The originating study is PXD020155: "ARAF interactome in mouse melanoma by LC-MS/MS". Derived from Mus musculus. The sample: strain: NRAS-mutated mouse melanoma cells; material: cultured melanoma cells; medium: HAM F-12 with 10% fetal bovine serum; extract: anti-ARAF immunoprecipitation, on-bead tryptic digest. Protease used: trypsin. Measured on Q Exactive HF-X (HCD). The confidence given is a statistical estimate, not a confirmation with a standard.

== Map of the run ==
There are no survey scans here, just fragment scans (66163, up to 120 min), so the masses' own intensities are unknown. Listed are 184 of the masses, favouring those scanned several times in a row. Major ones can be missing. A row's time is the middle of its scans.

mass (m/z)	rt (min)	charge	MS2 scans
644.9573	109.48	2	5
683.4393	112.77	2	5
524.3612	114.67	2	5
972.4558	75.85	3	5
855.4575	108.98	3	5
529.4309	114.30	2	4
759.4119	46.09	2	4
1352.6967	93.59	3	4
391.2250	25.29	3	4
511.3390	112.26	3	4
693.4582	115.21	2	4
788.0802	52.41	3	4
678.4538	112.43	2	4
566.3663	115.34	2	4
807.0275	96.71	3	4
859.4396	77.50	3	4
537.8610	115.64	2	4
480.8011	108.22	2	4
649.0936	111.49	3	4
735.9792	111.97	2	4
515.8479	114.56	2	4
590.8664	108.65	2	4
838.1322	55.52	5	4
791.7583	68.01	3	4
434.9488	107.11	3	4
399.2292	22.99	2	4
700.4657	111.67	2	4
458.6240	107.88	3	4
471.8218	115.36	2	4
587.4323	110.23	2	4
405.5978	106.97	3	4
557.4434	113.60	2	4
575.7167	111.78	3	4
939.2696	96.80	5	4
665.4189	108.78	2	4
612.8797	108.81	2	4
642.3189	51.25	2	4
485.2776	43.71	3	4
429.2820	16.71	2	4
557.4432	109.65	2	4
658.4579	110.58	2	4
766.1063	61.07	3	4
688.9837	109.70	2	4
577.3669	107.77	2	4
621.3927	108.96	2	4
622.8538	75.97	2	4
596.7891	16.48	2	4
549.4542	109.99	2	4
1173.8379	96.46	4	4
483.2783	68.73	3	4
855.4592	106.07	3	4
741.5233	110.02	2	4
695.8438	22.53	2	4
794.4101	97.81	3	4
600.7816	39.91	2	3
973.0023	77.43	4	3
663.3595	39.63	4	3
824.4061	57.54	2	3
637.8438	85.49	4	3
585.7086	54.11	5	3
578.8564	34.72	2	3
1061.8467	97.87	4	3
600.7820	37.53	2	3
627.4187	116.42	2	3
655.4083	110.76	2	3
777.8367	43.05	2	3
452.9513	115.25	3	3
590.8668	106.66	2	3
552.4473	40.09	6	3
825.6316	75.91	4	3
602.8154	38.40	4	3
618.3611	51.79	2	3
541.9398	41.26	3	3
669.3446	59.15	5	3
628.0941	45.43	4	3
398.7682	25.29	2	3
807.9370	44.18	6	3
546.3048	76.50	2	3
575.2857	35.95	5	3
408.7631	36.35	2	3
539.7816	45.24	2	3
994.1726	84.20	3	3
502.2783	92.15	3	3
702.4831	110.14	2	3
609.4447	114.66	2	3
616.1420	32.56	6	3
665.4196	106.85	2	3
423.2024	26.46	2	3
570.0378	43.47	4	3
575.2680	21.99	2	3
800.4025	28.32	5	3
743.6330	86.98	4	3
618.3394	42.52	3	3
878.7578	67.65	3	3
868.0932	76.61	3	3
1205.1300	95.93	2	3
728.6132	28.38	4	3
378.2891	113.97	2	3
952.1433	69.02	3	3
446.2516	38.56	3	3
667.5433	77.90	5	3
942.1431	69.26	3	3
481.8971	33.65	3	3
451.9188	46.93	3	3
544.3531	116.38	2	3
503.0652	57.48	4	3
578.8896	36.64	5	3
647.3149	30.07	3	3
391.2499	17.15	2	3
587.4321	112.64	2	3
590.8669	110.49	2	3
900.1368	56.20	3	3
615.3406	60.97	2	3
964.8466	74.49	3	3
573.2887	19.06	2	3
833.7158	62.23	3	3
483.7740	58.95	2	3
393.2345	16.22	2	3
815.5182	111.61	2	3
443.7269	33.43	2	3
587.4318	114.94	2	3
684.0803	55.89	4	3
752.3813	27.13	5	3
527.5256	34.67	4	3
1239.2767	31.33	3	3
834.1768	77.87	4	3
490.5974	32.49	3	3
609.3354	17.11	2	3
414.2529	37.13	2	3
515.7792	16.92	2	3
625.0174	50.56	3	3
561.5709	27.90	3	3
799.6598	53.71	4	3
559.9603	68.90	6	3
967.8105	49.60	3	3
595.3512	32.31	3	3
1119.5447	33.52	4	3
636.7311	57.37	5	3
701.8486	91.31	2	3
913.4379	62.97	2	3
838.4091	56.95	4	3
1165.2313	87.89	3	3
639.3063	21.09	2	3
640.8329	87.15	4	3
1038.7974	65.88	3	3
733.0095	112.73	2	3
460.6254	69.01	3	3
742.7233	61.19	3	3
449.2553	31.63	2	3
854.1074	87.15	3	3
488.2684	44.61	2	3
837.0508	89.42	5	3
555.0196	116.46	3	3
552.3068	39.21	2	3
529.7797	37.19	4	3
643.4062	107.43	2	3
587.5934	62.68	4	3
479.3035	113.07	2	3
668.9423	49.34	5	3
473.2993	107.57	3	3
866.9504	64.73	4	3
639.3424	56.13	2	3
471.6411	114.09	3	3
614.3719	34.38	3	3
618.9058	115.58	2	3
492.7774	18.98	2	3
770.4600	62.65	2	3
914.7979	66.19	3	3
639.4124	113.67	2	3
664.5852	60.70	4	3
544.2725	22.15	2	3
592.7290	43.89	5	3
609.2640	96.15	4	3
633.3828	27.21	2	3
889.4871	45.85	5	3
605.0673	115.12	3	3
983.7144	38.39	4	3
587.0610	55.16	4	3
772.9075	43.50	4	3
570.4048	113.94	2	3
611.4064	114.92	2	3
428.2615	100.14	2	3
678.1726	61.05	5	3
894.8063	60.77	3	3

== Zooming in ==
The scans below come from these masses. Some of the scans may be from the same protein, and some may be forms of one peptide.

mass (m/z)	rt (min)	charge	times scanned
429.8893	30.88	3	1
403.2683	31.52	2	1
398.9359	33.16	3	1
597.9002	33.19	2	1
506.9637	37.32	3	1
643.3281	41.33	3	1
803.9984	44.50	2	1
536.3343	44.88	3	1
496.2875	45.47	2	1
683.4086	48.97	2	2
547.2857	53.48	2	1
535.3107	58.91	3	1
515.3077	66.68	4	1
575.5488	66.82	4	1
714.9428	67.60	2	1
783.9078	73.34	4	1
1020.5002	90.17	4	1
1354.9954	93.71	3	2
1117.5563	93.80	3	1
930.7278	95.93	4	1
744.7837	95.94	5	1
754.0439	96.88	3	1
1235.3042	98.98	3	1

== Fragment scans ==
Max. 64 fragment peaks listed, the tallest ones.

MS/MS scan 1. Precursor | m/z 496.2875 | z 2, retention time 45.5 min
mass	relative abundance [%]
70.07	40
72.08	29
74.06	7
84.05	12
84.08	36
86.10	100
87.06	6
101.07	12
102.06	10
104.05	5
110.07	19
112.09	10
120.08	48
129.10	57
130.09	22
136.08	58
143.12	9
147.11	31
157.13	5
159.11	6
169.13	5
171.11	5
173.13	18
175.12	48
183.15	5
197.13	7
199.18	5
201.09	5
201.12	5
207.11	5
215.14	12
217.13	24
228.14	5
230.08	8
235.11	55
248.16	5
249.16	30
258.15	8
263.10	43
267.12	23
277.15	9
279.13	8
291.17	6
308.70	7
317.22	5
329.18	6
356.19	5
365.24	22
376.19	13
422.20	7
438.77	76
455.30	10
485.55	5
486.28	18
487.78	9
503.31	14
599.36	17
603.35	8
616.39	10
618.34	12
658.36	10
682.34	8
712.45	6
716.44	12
Matched peaks:
mz,ion
86.10,imm. L/I
438.77,y7^2
235.11,a2
175.12,y1
120.08,imm. F
263.10,b2
365.24,y6^2
486.28,y4-17
599.36,y5-17
503.31,y4
376.19,b3
215.14,int LT
616.39,y5
112.09,imm. R-17
487.78,prec-17^2
74.06,imm. T
308.70,y5^2
197.13,int LT-18
712.45,y6-17
Ranking:
* DFLLTARR, 98%

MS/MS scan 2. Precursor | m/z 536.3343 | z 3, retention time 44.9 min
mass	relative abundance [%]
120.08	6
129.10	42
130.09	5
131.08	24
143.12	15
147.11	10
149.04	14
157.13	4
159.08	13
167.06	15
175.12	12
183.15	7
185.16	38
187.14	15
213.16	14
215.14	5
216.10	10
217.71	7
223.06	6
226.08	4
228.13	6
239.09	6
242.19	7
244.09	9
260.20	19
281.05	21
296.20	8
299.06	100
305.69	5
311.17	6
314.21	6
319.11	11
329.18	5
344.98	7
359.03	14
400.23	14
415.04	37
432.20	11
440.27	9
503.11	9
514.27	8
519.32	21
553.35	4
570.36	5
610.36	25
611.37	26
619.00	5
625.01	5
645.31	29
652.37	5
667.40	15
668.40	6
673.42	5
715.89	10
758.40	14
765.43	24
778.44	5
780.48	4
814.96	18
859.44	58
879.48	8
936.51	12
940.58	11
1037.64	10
Matched peaks:
mz,ion
129.10,y1-18
610.36,y12-18^2
519.32,y10^2
260.20,y2
667.40,b6
940.58,y9
1037.64,y10
147.11,y1
242.19,b2
673.42,y6
570.36,b5
130.09,y1-17
Ranking:
* LKQSLPPGLAVKDLK, 90%

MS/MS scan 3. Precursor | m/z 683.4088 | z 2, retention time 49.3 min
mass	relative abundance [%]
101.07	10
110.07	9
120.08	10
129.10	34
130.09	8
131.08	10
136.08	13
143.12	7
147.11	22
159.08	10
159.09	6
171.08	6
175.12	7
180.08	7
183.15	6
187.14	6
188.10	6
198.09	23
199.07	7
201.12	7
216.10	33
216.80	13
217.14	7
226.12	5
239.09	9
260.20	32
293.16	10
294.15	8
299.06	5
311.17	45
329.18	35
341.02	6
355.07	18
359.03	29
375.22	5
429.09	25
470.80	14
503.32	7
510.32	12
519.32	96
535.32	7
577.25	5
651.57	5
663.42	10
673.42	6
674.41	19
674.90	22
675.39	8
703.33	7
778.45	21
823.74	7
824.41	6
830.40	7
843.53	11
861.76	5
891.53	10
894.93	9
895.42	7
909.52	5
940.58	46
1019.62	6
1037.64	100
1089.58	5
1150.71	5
Compared with scan 2, the neutral mass is about 241.18 Da lighter. Recurring here: that scan's y1, y2, y6, y9, y10 and y10^2. Shifted by that mass: that scan's b5 to 329.18 (b3 here).
Matched peaks:
mz,ion
1037.64,y10
519.32,y10^2
940.58,y9
311.17,b3-18
329.18,b3
129.10,y1-18
216.10,b2
260.20,y2
198.09,b2-18
674.90,prec-18^2+i
147.11,y1
674.41,prec-18^2
470.80,y9^2
510.32,y10-18^2
843.53,y8
101.07,a1
130.09,y1-17
675.39,b7-18
199.07,b2-17
535.32,int PPGLAV
201.12,int SL
503.32,y4
673.42,y6
1019.62,y10-18
188.10,a2
375.22,y3
Ranking:
* QSLPPGLAVKDLK, 99%

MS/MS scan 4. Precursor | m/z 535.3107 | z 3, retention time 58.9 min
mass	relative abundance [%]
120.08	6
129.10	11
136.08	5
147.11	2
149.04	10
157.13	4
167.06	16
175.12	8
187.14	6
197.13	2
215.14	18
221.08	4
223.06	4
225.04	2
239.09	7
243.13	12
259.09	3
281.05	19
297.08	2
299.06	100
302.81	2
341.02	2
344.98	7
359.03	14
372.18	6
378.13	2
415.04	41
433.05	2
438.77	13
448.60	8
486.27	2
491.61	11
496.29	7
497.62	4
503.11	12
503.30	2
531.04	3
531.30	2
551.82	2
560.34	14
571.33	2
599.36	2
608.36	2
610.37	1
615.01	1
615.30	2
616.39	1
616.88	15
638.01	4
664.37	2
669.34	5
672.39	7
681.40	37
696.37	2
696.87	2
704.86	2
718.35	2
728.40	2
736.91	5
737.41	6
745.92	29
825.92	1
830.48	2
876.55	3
Compared with scan 1, this peptide measures about 612.35 Da heavier. Shared peaks include scan 1's y1, y4, y5 and y7^2.
Matched peaks:
mz,ion
681.40,y11^2
745.92,y12^2
215.14,a2
616.88,y10^2
560.34,y9^2
438.77,y7^2
243.13,b2
175.12,y1
496.29,y8^2
672.39,y11-18^2
737.41,y12-18^2+i
372.18,b3
120.08,imm. F
736.91,y12-18^2
497.62,y12^3
599.36,y5-17
503.30,y4
551.82,y9-17^2
608.36,y10-17^2
616.39,y5
Ranking:
* IEEIKDFLLTARR, 99%

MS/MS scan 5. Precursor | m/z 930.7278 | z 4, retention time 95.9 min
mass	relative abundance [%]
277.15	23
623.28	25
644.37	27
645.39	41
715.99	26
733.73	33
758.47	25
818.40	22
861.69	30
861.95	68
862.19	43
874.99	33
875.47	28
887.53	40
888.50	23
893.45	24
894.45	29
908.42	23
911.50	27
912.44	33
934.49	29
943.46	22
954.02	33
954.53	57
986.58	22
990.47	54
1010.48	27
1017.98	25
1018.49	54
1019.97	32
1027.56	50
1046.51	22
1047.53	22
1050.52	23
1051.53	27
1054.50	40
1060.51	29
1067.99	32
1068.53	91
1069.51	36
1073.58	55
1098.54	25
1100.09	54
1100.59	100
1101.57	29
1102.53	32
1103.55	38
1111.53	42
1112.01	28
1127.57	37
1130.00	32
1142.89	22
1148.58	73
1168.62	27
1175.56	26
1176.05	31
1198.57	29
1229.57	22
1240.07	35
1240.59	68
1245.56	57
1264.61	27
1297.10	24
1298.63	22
Matched peaks:
mz,ion
1100.59,y19^2+i
1148.58,y30^3
861.95,y30^4+i
1100.09,y19^2
1111.53,b29^3
645.39,y5
887.53,y7
874.99,y15-18^2
733.73,y19^3
861.69,y30^4
934.49,y16^2
875.47,y15-17^2
758.47,y6
277.15,b2
986.58,y8
Ranking:
* YLPELM[+15.9949]AEKDSLDPSFTHAMQLLSVEIEKIQK, 55%
* YLPELMAEKDSLDPSFTHAM[+15.9949]QLLSVEIEKIQK, 5%
* something else, 40%
The fragments leave the site open.

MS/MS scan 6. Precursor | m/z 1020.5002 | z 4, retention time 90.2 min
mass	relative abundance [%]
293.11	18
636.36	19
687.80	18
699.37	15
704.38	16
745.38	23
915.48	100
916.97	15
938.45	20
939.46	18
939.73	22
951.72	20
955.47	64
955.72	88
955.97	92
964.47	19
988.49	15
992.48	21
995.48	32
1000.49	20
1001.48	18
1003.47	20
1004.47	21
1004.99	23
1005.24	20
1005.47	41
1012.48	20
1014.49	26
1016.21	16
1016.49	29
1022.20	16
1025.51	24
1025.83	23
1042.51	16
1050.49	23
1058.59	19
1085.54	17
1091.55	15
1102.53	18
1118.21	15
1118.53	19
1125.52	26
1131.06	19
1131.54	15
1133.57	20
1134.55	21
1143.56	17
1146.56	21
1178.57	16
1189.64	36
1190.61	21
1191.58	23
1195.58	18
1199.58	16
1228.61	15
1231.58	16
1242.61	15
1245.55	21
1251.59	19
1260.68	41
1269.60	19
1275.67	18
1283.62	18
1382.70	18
Matched peaks:
mz,ion
915.48,y16^2
1005.47,b8
1260.68,y11
1189.64,y10
1125.52,b19^2
1025.51,y27^3
745.38,int PENKYL
1050.49,b27^3
964.47,y17-17^2
1058.59,y9
1102.53,b9
704.38,y6
1231.58,b10
699.37,y12^2
Ranking:
* MEPENKYLPELM[+15.9949]AEKDSLDPSFTHAMQLLSVEIEK, 90%

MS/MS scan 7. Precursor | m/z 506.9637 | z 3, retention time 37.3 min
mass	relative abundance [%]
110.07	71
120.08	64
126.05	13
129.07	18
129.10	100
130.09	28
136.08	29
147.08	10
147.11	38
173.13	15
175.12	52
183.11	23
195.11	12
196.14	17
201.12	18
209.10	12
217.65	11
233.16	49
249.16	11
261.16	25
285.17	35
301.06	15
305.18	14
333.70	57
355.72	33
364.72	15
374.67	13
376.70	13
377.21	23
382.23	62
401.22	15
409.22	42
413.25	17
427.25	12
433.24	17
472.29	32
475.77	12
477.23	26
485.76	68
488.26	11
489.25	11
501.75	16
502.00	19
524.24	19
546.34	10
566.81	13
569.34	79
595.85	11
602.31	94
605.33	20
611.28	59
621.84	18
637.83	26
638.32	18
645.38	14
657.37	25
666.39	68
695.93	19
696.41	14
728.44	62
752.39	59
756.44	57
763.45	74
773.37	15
Matched peaks:
mz,ion
569.34,y5
763.45,y7
666.39,y6
382.23,y7^2
728.44,a8
756.44,b8
333.70,y6^2
175.12,y1
285.17,y5^2
472.29,y4
657.37,b7
129.07,b2
645.38,y12^2
427.25,b9^2
475.77,b10^2
595.85,y11^2
Ranking:
* GATVTR[+14.0157]GVPPPPTVR, 85%
* something else, 15%

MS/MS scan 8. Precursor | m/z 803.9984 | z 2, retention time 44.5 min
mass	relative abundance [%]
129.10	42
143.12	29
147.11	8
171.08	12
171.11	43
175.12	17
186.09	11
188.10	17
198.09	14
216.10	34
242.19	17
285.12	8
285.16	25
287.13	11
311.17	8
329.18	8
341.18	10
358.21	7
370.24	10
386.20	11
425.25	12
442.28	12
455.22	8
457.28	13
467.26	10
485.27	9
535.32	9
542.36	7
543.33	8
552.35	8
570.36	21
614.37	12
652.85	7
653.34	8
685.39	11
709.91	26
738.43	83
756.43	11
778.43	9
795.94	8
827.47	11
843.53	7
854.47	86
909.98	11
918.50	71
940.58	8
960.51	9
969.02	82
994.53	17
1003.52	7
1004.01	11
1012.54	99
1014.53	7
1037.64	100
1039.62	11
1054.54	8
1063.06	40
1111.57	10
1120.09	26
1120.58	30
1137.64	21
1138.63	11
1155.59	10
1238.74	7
Same neutral mass as scan 2, at another charge and at about the same time. Shared peaks include that scan's b2, b5, y1, y9 and y10.
Matched peaks:
mz,ion
1037.64,y10
129.10,y1-18
570.36,b5
242.19,b2
457.28,b4
370.24,b3
147.11,y1
940.58,y9
552.35,b5-18
542.36,a5
843.53,y8
Ranking:
* LKQSLPPGLAVKDLK, 90%

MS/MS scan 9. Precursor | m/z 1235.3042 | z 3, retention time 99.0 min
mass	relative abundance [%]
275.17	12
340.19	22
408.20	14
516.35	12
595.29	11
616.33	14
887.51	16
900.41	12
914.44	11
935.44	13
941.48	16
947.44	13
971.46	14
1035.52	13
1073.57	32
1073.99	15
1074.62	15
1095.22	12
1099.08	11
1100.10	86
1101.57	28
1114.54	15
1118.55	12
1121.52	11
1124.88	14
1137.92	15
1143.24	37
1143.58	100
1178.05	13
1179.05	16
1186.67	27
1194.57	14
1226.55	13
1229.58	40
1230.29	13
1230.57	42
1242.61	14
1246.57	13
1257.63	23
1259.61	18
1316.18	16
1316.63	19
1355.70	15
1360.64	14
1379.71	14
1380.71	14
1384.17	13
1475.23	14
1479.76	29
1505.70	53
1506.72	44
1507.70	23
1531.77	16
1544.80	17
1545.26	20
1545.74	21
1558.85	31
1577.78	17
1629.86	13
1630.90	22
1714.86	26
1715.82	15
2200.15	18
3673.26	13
Matched peaks:
mz,ion
1100.10,y19^2
1505.70,b13
1259.61,b22^2
1544.80,y27^2
887.51,y7
616.33,b5
1194.57,b21-17^2
947.44,b8
516.35,y4
275.17,y2
Ranking:
* YLPELMAEKDSLDPSFTHAMQLLSVEIEKIQK, 60%
* something else, 40%

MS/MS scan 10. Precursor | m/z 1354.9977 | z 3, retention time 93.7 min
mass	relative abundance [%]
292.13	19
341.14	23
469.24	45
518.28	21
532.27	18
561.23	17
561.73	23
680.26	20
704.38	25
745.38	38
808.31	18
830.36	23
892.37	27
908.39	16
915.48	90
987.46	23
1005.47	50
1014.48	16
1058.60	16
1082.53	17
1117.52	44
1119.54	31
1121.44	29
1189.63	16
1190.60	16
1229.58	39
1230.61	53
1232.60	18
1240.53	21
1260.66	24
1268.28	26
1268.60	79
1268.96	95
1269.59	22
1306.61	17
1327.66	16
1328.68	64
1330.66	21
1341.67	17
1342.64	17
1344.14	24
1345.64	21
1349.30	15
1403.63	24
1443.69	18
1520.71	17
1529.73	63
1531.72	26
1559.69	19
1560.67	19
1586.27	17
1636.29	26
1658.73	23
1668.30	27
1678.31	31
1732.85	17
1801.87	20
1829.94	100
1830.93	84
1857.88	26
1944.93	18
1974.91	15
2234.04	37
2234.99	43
Against scan 6, this peptide measures about 16.00 Da lighter. The peaks in common include scan 6's b8, y6, y9, y10, y11 and y16^2. Moved by the same mass, divided by the ion's charge: scan 6's b19^2 to 1117.52.
Matched peaks:
mz,ion
1829.94,y16
915.48,y16^2
1529.73,y27^2
1005.47,b8
1117.52,b19^2
745.38,int PENKYL
2234.04,b19
892.37,b7
704.38,y6
1260.66,y11
341.14,int PEN
1658.73,b14-17
987.46,b8-18
518.28,y4
1944.93,y17
1586.27,y28^2
1732.85,y15
1189.63,y10
1058.60,y9
1349.30,prec-17^3
Ranking:
* MEPENKYLPELMAEKDSLDPSFTHAMQLLSVEIEK, 60%
* something else, 40%

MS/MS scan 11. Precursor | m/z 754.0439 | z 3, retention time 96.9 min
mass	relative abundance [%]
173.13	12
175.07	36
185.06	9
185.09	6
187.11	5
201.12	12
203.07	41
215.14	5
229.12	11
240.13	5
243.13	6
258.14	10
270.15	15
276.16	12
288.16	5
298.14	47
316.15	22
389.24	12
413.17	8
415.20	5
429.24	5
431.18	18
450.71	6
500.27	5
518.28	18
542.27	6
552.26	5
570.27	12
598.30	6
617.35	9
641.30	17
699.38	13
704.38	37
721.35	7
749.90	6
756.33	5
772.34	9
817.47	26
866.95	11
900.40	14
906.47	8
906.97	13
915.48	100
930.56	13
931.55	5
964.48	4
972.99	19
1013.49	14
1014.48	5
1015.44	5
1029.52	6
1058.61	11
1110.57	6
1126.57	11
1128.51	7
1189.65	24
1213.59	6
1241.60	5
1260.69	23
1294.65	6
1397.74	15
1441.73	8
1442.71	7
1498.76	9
Compared with scan 6, this peptide measures about 1818.86 Da lighter. Shared peaks include that scan's y6, y9, y10, y11, y12^2 and y16^2.
Matched peaks:
mz,ion
915.48,y16^2
298.14,b3-18
203.07,b2
704.38,y6
175.07,a2
817.47,y7
1189.65,y10
1260.69,y11
316.15,b3
972.99,y17^2
518.28,y4
431.18,b4
641.30,int PSFTHA
1397.74,y12
699.38,y12^2
930.56,y8
906.97,y16-17^2
173.13,int SL-28
389.24,y3
201.12,int SL
276.16,y2
570.27,int PSFTH
229.12,int LD
1058.61,y9
866.95,y15^2
258.14,y2-18
185.06,b2-18
617.35,y5
413.17,b4-18
906.47,y16-18^2
749.90,y13^2
243.13,int EI
185.09,int PS
187.11,int SV
429.24,int LSVE
215.14,int EI-28
500.27,y4-18
288.16,a3
964.48,y17-17^2
Ranking:
* DSLDPSFTHAMQLLSVEIEK, 99%

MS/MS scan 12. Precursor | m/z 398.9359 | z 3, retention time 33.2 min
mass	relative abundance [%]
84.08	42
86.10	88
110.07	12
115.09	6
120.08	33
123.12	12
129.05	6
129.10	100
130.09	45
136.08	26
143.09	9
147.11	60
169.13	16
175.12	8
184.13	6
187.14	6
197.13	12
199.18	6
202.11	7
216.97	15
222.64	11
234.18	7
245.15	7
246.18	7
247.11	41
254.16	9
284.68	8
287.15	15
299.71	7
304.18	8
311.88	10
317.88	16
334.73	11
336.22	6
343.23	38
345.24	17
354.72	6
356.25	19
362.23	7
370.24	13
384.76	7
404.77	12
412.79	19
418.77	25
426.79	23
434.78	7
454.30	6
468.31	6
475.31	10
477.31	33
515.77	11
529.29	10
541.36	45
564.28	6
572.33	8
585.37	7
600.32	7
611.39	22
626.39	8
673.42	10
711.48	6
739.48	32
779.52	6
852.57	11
Matched peaks:
mz,ion
129.10,y1-18
86.10,imm. L/I
147.11,y1
130.09,y1-17
541.36,y9^2
84.08,imm. K-17
343.23,y3
477.31,y8^2
739.48,b6
426.79,b7^2
412.79,y7^2
370.24,b6^2
852.57,b7
475.31,b8^2
626.39,b5
246.18,y2
468.31,y8-18^2
Ranking:
* LKERVLIPVK, 99%

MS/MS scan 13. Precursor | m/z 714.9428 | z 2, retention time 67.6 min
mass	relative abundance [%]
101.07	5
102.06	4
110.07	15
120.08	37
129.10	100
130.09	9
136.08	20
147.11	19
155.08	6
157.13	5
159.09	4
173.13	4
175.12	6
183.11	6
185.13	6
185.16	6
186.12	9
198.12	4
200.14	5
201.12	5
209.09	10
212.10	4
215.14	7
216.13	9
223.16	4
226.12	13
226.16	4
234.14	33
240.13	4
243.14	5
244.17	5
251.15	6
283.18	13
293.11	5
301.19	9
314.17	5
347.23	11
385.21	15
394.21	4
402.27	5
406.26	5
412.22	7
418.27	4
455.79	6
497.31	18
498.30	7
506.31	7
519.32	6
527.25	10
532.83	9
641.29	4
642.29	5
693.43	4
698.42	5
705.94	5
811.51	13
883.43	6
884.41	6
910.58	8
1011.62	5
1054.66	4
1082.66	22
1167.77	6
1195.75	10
Matched peaks:
mz,ion
129.10,y1-18
234.14,y2
1082.66,b10
147.11,y1
497.31,b9-18^2
811.51,b7
347.23,y3
1195.75,b11
130.09,y1-17
216.13,y2-18
301.19,y6-17^2
532.83,b10-18^2
910.58,b8
506.31,b9^2
498.30,b4
455.79,b8^2
519.32,y5
698.42,b6
1011.62,b9
705.94,prec-18^2
406.26,b7^2
418.27,y4
1054.66,a10
102.06,imm. E
Ranking:
* IRVESLLVTAISK, 99%

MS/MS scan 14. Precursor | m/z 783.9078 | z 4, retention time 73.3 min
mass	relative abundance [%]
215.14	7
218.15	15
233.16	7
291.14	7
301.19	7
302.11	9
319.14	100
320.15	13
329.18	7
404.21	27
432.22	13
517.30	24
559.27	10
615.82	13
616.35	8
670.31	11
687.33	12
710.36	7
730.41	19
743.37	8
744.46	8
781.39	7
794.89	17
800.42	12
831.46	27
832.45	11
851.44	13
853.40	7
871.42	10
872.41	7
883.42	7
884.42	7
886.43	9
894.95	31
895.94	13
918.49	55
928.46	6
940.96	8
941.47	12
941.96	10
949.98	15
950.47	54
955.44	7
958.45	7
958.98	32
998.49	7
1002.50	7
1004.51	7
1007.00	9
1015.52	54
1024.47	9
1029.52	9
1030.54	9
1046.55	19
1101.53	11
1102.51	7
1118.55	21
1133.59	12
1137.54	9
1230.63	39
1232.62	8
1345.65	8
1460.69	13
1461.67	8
Matched peaks:
mz,ion
918.49,y9
831.46,y8
1118.55,b11
1046.55,y10
1133.59,y11
1029.52,y10-17
743.37,b14-18^2
616.35,y6
Ranking:
* STTPM[+15.9949]APGVFLTQRRPSVGSQSSQAGQGKR, 35%
* something else, 65%

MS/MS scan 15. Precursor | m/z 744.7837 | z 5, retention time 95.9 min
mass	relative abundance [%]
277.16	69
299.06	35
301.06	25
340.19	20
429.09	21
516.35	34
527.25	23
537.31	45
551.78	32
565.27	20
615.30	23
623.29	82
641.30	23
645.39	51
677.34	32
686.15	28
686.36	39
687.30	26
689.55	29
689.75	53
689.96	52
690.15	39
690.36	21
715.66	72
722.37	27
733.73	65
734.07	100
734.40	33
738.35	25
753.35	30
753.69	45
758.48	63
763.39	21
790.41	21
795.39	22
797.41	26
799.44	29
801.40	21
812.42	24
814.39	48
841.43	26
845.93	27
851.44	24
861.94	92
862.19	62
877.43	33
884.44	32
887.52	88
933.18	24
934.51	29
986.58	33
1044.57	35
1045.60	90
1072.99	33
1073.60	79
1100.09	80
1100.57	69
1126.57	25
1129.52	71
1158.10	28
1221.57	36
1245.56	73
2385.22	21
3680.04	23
Matched peaks:
mz,ion
887.52,y7
1100.09,y19^2
277.16,b2
733.73,y19^3
758.48,y6
689.75,y30^5+i
689.96,y30^5+2i
645.39,y5
537.31,y9^2
690.15,y30^5+3i
516.35,y4
1072.99,b19-17^2
986.58,y8
689.55,y30^5
934.51,y16^2
687.30,int PELM[+15.9949]AE
641.30,int PSFTHA
340.19,int LPE
Ranking:
* YLPELM[+15.9949]AEKDSLDPSFTHAMQLLSVEIEKIQK, 90%

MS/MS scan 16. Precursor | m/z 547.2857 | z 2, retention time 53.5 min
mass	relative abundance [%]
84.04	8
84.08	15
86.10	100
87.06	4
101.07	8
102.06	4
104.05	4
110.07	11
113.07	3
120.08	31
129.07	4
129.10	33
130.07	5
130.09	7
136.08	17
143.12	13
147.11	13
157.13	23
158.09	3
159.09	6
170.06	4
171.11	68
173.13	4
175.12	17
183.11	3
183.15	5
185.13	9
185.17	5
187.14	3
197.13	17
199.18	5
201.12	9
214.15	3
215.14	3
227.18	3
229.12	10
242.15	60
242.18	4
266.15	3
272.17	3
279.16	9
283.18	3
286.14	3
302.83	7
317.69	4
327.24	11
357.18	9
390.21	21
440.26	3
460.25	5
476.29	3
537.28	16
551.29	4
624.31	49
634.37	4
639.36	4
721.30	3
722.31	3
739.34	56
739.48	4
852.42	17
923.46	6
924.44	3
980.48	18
Matched peaks:
mz,ion
86.10,imm. L/I
171.11,b2
242.15,b3
739.34,y7
624.31,y6
120.08,imm. F
157.13,int AL-28
390.21,y4
980.48,y10
852.42,y8
175.12,y1
537.28,y5
143.12,a2
229.12,int LD
185.13,int AL
357.18,int GALD
201.12,int LD-28
101.07,int GA-28
923.46,y9
129.07,int GA
158.09,y1-17
214.15,a3
722.31,y7-17
Ranking:
* LGALDSFGSAR, 99%

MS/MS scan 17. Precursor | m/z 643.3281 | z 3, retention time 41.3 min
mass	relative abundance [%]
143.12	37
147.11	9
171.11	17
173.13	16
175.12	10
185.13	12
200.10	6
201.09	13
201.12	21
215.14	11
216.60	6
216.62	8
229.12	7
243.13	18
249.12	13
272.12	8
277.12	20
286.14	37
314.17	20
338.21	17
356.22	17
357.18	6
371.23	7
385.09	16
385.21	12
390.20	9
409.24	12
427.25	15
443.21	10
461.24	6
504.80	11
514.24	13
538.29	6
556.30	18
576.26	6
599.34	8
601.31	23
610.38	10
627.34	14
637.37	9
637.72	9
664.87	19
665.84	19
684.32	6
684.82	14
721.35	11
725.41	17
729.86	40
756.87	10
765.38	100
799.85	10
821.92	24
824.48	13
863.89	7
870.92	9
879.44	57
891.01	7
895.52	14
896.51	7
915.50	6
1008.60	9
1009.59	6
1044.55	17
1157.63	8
Matched peaks:
mz,ion
765.38,y13^2
879.44,y15^2
729.86,y12^2
143.12,a2
286.14,b3
821.92,y14^2
601.31,y10^2
201.12,int SL
665.84,y11^2
171.11,b2
173.13,int SL-28
185.13,int IA
721.35,y12-17^2
756.87,y13-17^2
175.12,y1
870.92,y15-17^2
229.12,int LD
200.10,int AQ
Ranking:
* GLDIAQEGRFQNSHSLR, 90%

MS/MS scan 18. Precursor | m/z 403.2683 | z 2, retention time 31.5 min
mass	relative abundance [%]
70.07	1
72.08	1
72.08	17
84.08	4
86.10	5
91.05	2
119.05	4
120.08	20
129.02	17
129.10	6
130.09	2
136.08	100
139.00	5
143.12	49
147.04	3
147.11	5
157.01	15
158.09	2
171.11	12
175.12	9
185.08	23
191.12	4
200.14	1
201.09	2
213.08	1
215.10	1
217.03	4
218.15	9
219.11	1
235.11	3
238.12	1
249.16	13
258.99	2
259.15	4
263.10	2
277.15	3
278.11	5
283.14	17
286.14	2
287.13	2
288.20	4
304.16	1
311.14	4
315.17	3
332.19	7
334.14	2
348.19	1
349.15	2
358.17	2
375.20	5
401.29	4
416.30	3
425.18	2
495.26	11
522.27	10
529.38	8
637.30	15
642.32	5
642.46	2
Matched peaks: -
Ranking: unidentified

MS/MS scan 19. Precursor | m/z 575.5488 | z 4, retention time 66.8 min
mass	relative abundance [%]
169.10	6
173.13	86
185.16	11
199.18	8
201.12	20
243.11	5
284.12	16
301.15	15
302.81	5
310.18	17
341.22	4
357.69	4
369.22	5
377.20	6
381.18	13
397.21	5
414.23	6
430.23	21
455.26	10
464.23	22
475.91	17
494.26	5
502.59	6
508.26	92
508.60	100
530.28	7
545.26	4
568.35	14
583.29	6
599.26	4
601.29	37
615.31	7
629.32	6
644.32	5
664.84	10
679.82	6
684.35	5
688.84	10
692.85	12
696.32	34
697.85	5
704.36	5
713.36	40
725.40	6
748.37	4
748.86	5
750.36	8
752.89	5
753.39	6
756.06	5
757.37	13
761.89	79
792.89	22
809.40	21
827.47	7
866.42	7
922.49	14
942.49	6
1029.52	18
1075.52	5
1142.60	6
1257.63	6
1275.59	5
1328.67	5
Matched peaks:
mz,ion
792.89,y13^2
310.18,y2
568.35,b5
757.37,y12^2
692.85,y11^2
185.16,a2
455.26,b4
866.42,y14^2
748.86,y12-17^2
748.37,y12-18^2
341.22,b3
Ranking:
* LVQNLFAEGNDLFREKDYK, 90%
Likely also present: SLPPADISDIIHSTEK, 3+, precursor 574.97. Ions: b2 201.12, y3 377.20, y4 464.23, y5 601.29, y7 827.47, y8 942.49, y9 1029.52, y10 1142.60, y11 1257.63, y12 1328.67

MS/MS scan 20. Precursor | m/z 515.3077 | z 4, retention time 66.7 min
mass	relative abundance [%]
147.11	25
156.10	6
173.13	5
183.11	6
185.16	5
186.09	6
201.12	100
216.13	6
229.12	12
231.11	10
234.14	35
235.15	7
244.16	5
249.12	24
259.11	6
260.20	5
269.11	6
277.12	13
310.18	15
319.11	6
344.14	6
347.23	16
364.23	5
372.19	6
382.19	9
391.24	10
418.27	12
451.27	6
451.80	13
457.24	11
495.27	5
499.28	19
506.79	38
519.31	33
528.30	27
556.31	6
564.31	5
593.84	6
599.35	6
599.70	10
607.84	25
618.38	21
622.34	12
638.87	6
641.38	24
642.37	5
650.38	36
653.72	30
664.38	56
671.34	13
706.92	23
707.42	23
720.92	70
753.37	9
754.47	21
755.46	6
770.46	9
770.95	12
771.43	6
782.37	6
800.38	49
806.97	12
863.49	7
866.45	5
Relative to scan 13, the neutral mass is about 629.33 Da heavier. The peaks in common include that scan's y1, y2, y3, y4 and y5. Moved by the same mass, divided by the ion's charge: that scan's b7^2 to 720.92 (b12^2 here), b8^2 to 770.46 (b13^2 here).
Matched peaks:
mz,ion
201.12,y4-17^2
720.92,b12^2
664.38,b11^2
234.14,y2
519.31,y5
653.72,y17^3
607.84,b10^2
147.11,y1
618.38,y6
347.23,y3
418.27,y4
229.12,int VE
770.95,b13^2+i
770.46,b13^2
235.15,a2
216.13,y2-18
564.31,b9^2
Ranking:
* VYNPRIRVESLLVTAISK, 99%

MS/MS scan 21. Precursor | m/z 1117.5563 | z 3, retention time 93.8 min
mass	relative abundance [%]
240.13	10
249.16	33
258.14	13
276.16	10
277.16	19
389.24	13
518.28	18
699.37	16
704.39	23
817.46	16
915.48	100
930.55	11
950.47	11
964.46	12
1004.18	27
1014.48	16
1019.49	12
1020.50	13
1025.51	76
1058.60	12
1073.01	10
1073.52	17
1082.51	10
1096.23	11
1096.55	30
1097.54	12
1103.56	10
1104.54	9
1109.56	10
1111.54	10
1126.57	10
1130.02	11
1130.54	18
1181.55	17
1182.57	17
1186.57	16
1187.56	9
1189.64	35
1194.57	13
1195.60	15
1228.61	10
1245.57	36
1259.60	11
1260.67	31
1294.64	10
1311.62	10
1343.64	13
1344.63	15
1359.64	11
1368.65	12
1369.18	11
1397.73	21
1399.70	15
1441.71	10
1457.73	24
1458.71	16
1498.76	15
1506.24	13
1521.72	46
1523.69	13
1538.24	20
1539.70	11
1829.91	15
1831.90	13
Compared with scan 15, the neutral mass is about 369.24 Da lighter. The peaks in common include that scan's b2. Shifted by that mass, divided by the ion's charge: scan 15's y5 to 276.16 (y2 here), y6 to 389.24 (y3 here), y7 to 518.28 (y4 here), y19^2 to 915.48 (y16^2 here).
Matched peaks:
mz,ion
915.48,y16^2
1025.51,y27^3
1521.72,b13
1189.64,y10
249.16,a2
1260.67,y11
704.39,y6
1397.73,y12
1538.24,b27^2
277.16,b2
1130.54,y20^2
518.28,y4
1073.52,b9-18
699.37,y12^2
817.46,y7
1829.91,y16
389.24,y3
258.14,y2-18
1058.60,y9
930.55,y8
1359.64,y24-17^2
1294.64,y23^2
1111.54,prec-18^3
276.16,y2
1073.01,b19-17^2
Ranking:
* YLPELM[+15.9949]AEKDSLDPSFTHAMQLLSVEIEK, 99%

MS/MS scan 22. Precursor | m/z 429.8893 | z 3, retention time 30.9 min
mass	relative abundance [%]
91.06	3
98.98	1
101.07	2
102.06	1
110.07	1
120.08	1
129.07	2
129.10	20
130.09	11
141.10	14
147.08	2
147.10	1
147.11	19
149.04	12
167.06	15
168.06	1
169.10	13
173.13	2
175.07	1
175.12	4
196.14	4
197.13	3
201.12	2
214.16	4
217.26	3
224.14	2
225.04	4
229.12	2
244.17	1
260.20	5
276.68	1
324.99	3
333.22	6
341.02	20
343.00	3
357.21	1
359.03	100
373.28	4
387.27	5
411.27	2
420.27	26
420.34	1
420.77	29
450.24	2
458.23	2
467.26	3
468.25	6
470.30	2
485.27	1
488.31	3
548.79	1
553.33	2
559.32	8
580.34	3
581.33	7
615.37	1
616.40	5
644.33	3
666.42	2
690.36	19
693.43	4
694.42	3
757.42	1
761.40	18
Matched peaks:
mz,ion
129.10,y1-18
147.11,y1
130.09,y1-17
644.33,b6
147.08,a2
101.07,imm. Q
458.23,y4
110.07,imm. H
757.42,y7
175.07,b2
548.79,y10-17^2
Ranking:
* SSQDLLSVHSSK, 90%

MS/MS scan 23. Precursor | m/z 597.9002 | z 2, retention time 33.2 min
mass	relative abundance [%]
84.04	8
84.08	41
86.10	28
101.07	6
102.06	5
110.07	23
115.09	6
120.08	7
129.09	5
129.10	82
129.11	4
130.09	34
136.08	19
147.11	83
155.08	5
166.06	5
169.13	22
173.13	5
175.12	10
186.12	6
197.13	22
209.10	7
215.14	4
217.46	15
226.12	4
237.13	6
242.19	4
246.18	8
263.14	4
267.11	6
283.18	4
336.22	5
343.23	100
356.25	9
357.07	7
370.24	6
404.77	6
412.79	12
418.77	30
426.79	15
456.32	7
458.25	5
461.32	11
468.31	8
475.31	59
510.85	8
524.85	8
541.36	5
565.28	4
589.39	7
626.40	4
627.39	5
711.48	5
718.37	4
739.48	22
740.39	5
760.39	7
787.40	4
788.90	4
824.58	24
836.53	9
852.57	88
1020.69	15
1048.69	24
Same neutral mass as scan 12, at another charge and at about the same time. Recurring here: scan 12's b7, b7^2, b8^2, y1, y2, y3, y7^2 and y9^2.
Matched peaks:
mz,ion
343.23,y3
852.57,b7
147.11,y1
129.10,y1-18
475.31,b8^2
84.08,imm. K-17
130.09,y1-17
86.10,imm. L/I
824.58,y7
1048.69,b9
197.13,int PV
739.48,b6
169.13,int PV-28
1020.69,a9
426.79,b7^2
412.79,y7^2
524.85,b9^2
246.18,y2
84.04,imm. E-18
468.31,y8-18^2
589.39,prec-17^2
456.32,y4
370.24,b6^2
102.06,imm. E
711.48,a6
541.36,y9^2
626.40,b5
129.11,imm. R
242.19,b2
Ranking:
* LKERVLIPVK, 99%

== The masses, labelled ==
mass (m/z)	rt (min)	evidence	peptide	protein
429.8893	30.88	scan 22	SSQDLLSVHSSK	Tatdn2
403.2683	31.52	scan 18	unknown	-
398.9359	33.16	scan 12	LKERVLIPVK	Khdrbs1
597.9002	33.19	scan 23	LKERVLIPVK	Khdrbs1
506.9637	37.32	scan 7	GATVTR[+14.0157]GVPPPPTVR	Khdrbs1
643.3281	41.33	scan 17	GLDIAQEGRFQNSHSLR	Tatdn2
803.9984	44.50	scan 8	LKQSLPPGLAVKDLK	Rpl38
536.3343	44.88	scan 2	LKQSLPPGLAVKDLK	Rpl38
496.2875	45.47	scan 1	DFLLTARR	Rpl38
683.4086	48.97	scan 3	QSLPPGLAVKDLK	Rpl38
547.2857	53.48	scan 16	LGALDSFGSAR	Zc3h7b
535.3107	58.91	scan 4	IEEIKDFLLTARR	Rpl38
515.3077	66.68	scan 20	VYNPRIRVESLLVTAISK	Dhx15
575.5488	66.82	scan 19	LVQNLFAEGNDLFREKDYK	Zc3h7b
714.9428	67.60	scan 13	IRVESLLVTAISK	Dhx15
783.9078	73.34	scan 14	STTPM[+15.9949]APGVFLTQRRPSVGSQSSQAGQGKR (only a guess)	-
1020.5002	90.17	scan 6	MEPENKYLPELM[+15.9949]AEKDSLDPSFTHAMQLLSVEIEK	Khdrbs1
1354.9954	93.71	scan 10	MEPENKYLPELMAEKDSLDPSFTHAMQLLSVEIEK (uncertain)	Khdrbs1, if the peptide is right
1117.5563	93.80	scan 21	YLPELM[+15.9949]AEKDSLDPSFTHAMQLLSVEIEK	Khdrbs1
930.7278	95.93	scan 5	YLPELM[+15.9949]AEKDSLDPSFTHAMQLLSVEIEKIQK (uncertain)	Khdrbs1, if the peptide is right
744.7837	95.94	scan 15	YLPELM[+15.9949]AEKDSLDPSFTHAMQLLSVEIEKIQK	Khdrbs1
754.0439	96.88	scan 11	DSLDPSFTHAMQLLSVEIEK	Khdrbs1
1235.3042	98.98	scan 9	YLPELMAEKDSLDPSFTHAMQLLSVEIEKIQK (uncertain)	Khdrbs1, if the peptide is right

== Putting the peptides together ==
- Scans 1, 2, 3, 4 and 8: 4 peptides of Large ribosomal subunit protein eL38 (Rpl38, Q9JJI8). These scans cover residues 5-17 and 56-70 of its 70 residues.
- Scans 6, 7, 11, 12, 15, 21 and 23: 6 peptides of KH domain-containing, RNA-binding, signal transduction-associated protein 1 (Khdrbs1, Q60749). These scans cover residues 97-134, 156-165 and 326-340 of its 443 residues. Scans 5, 9 and 10 may belong here too.
- Scans 13 and 20: 2 peptides of ATP-dependent RNA helicase DHX15 (Dhx15, O35286). These scans cover residues 446-463 of its 795 residues.
- Scans 16 and 19: 2 peptides of Zinc finger CCCH type containing 7B (Zc3h7b, F8VPP8). These scans cover residues 35-53 and 360-370 of its 982 residues.
- Scans 17 and 22: 2 peptides of MKIAA0218 protein (Tatdn2, Q571H2). These scans cover residues 450-461 and 468-484 of its 796 residues.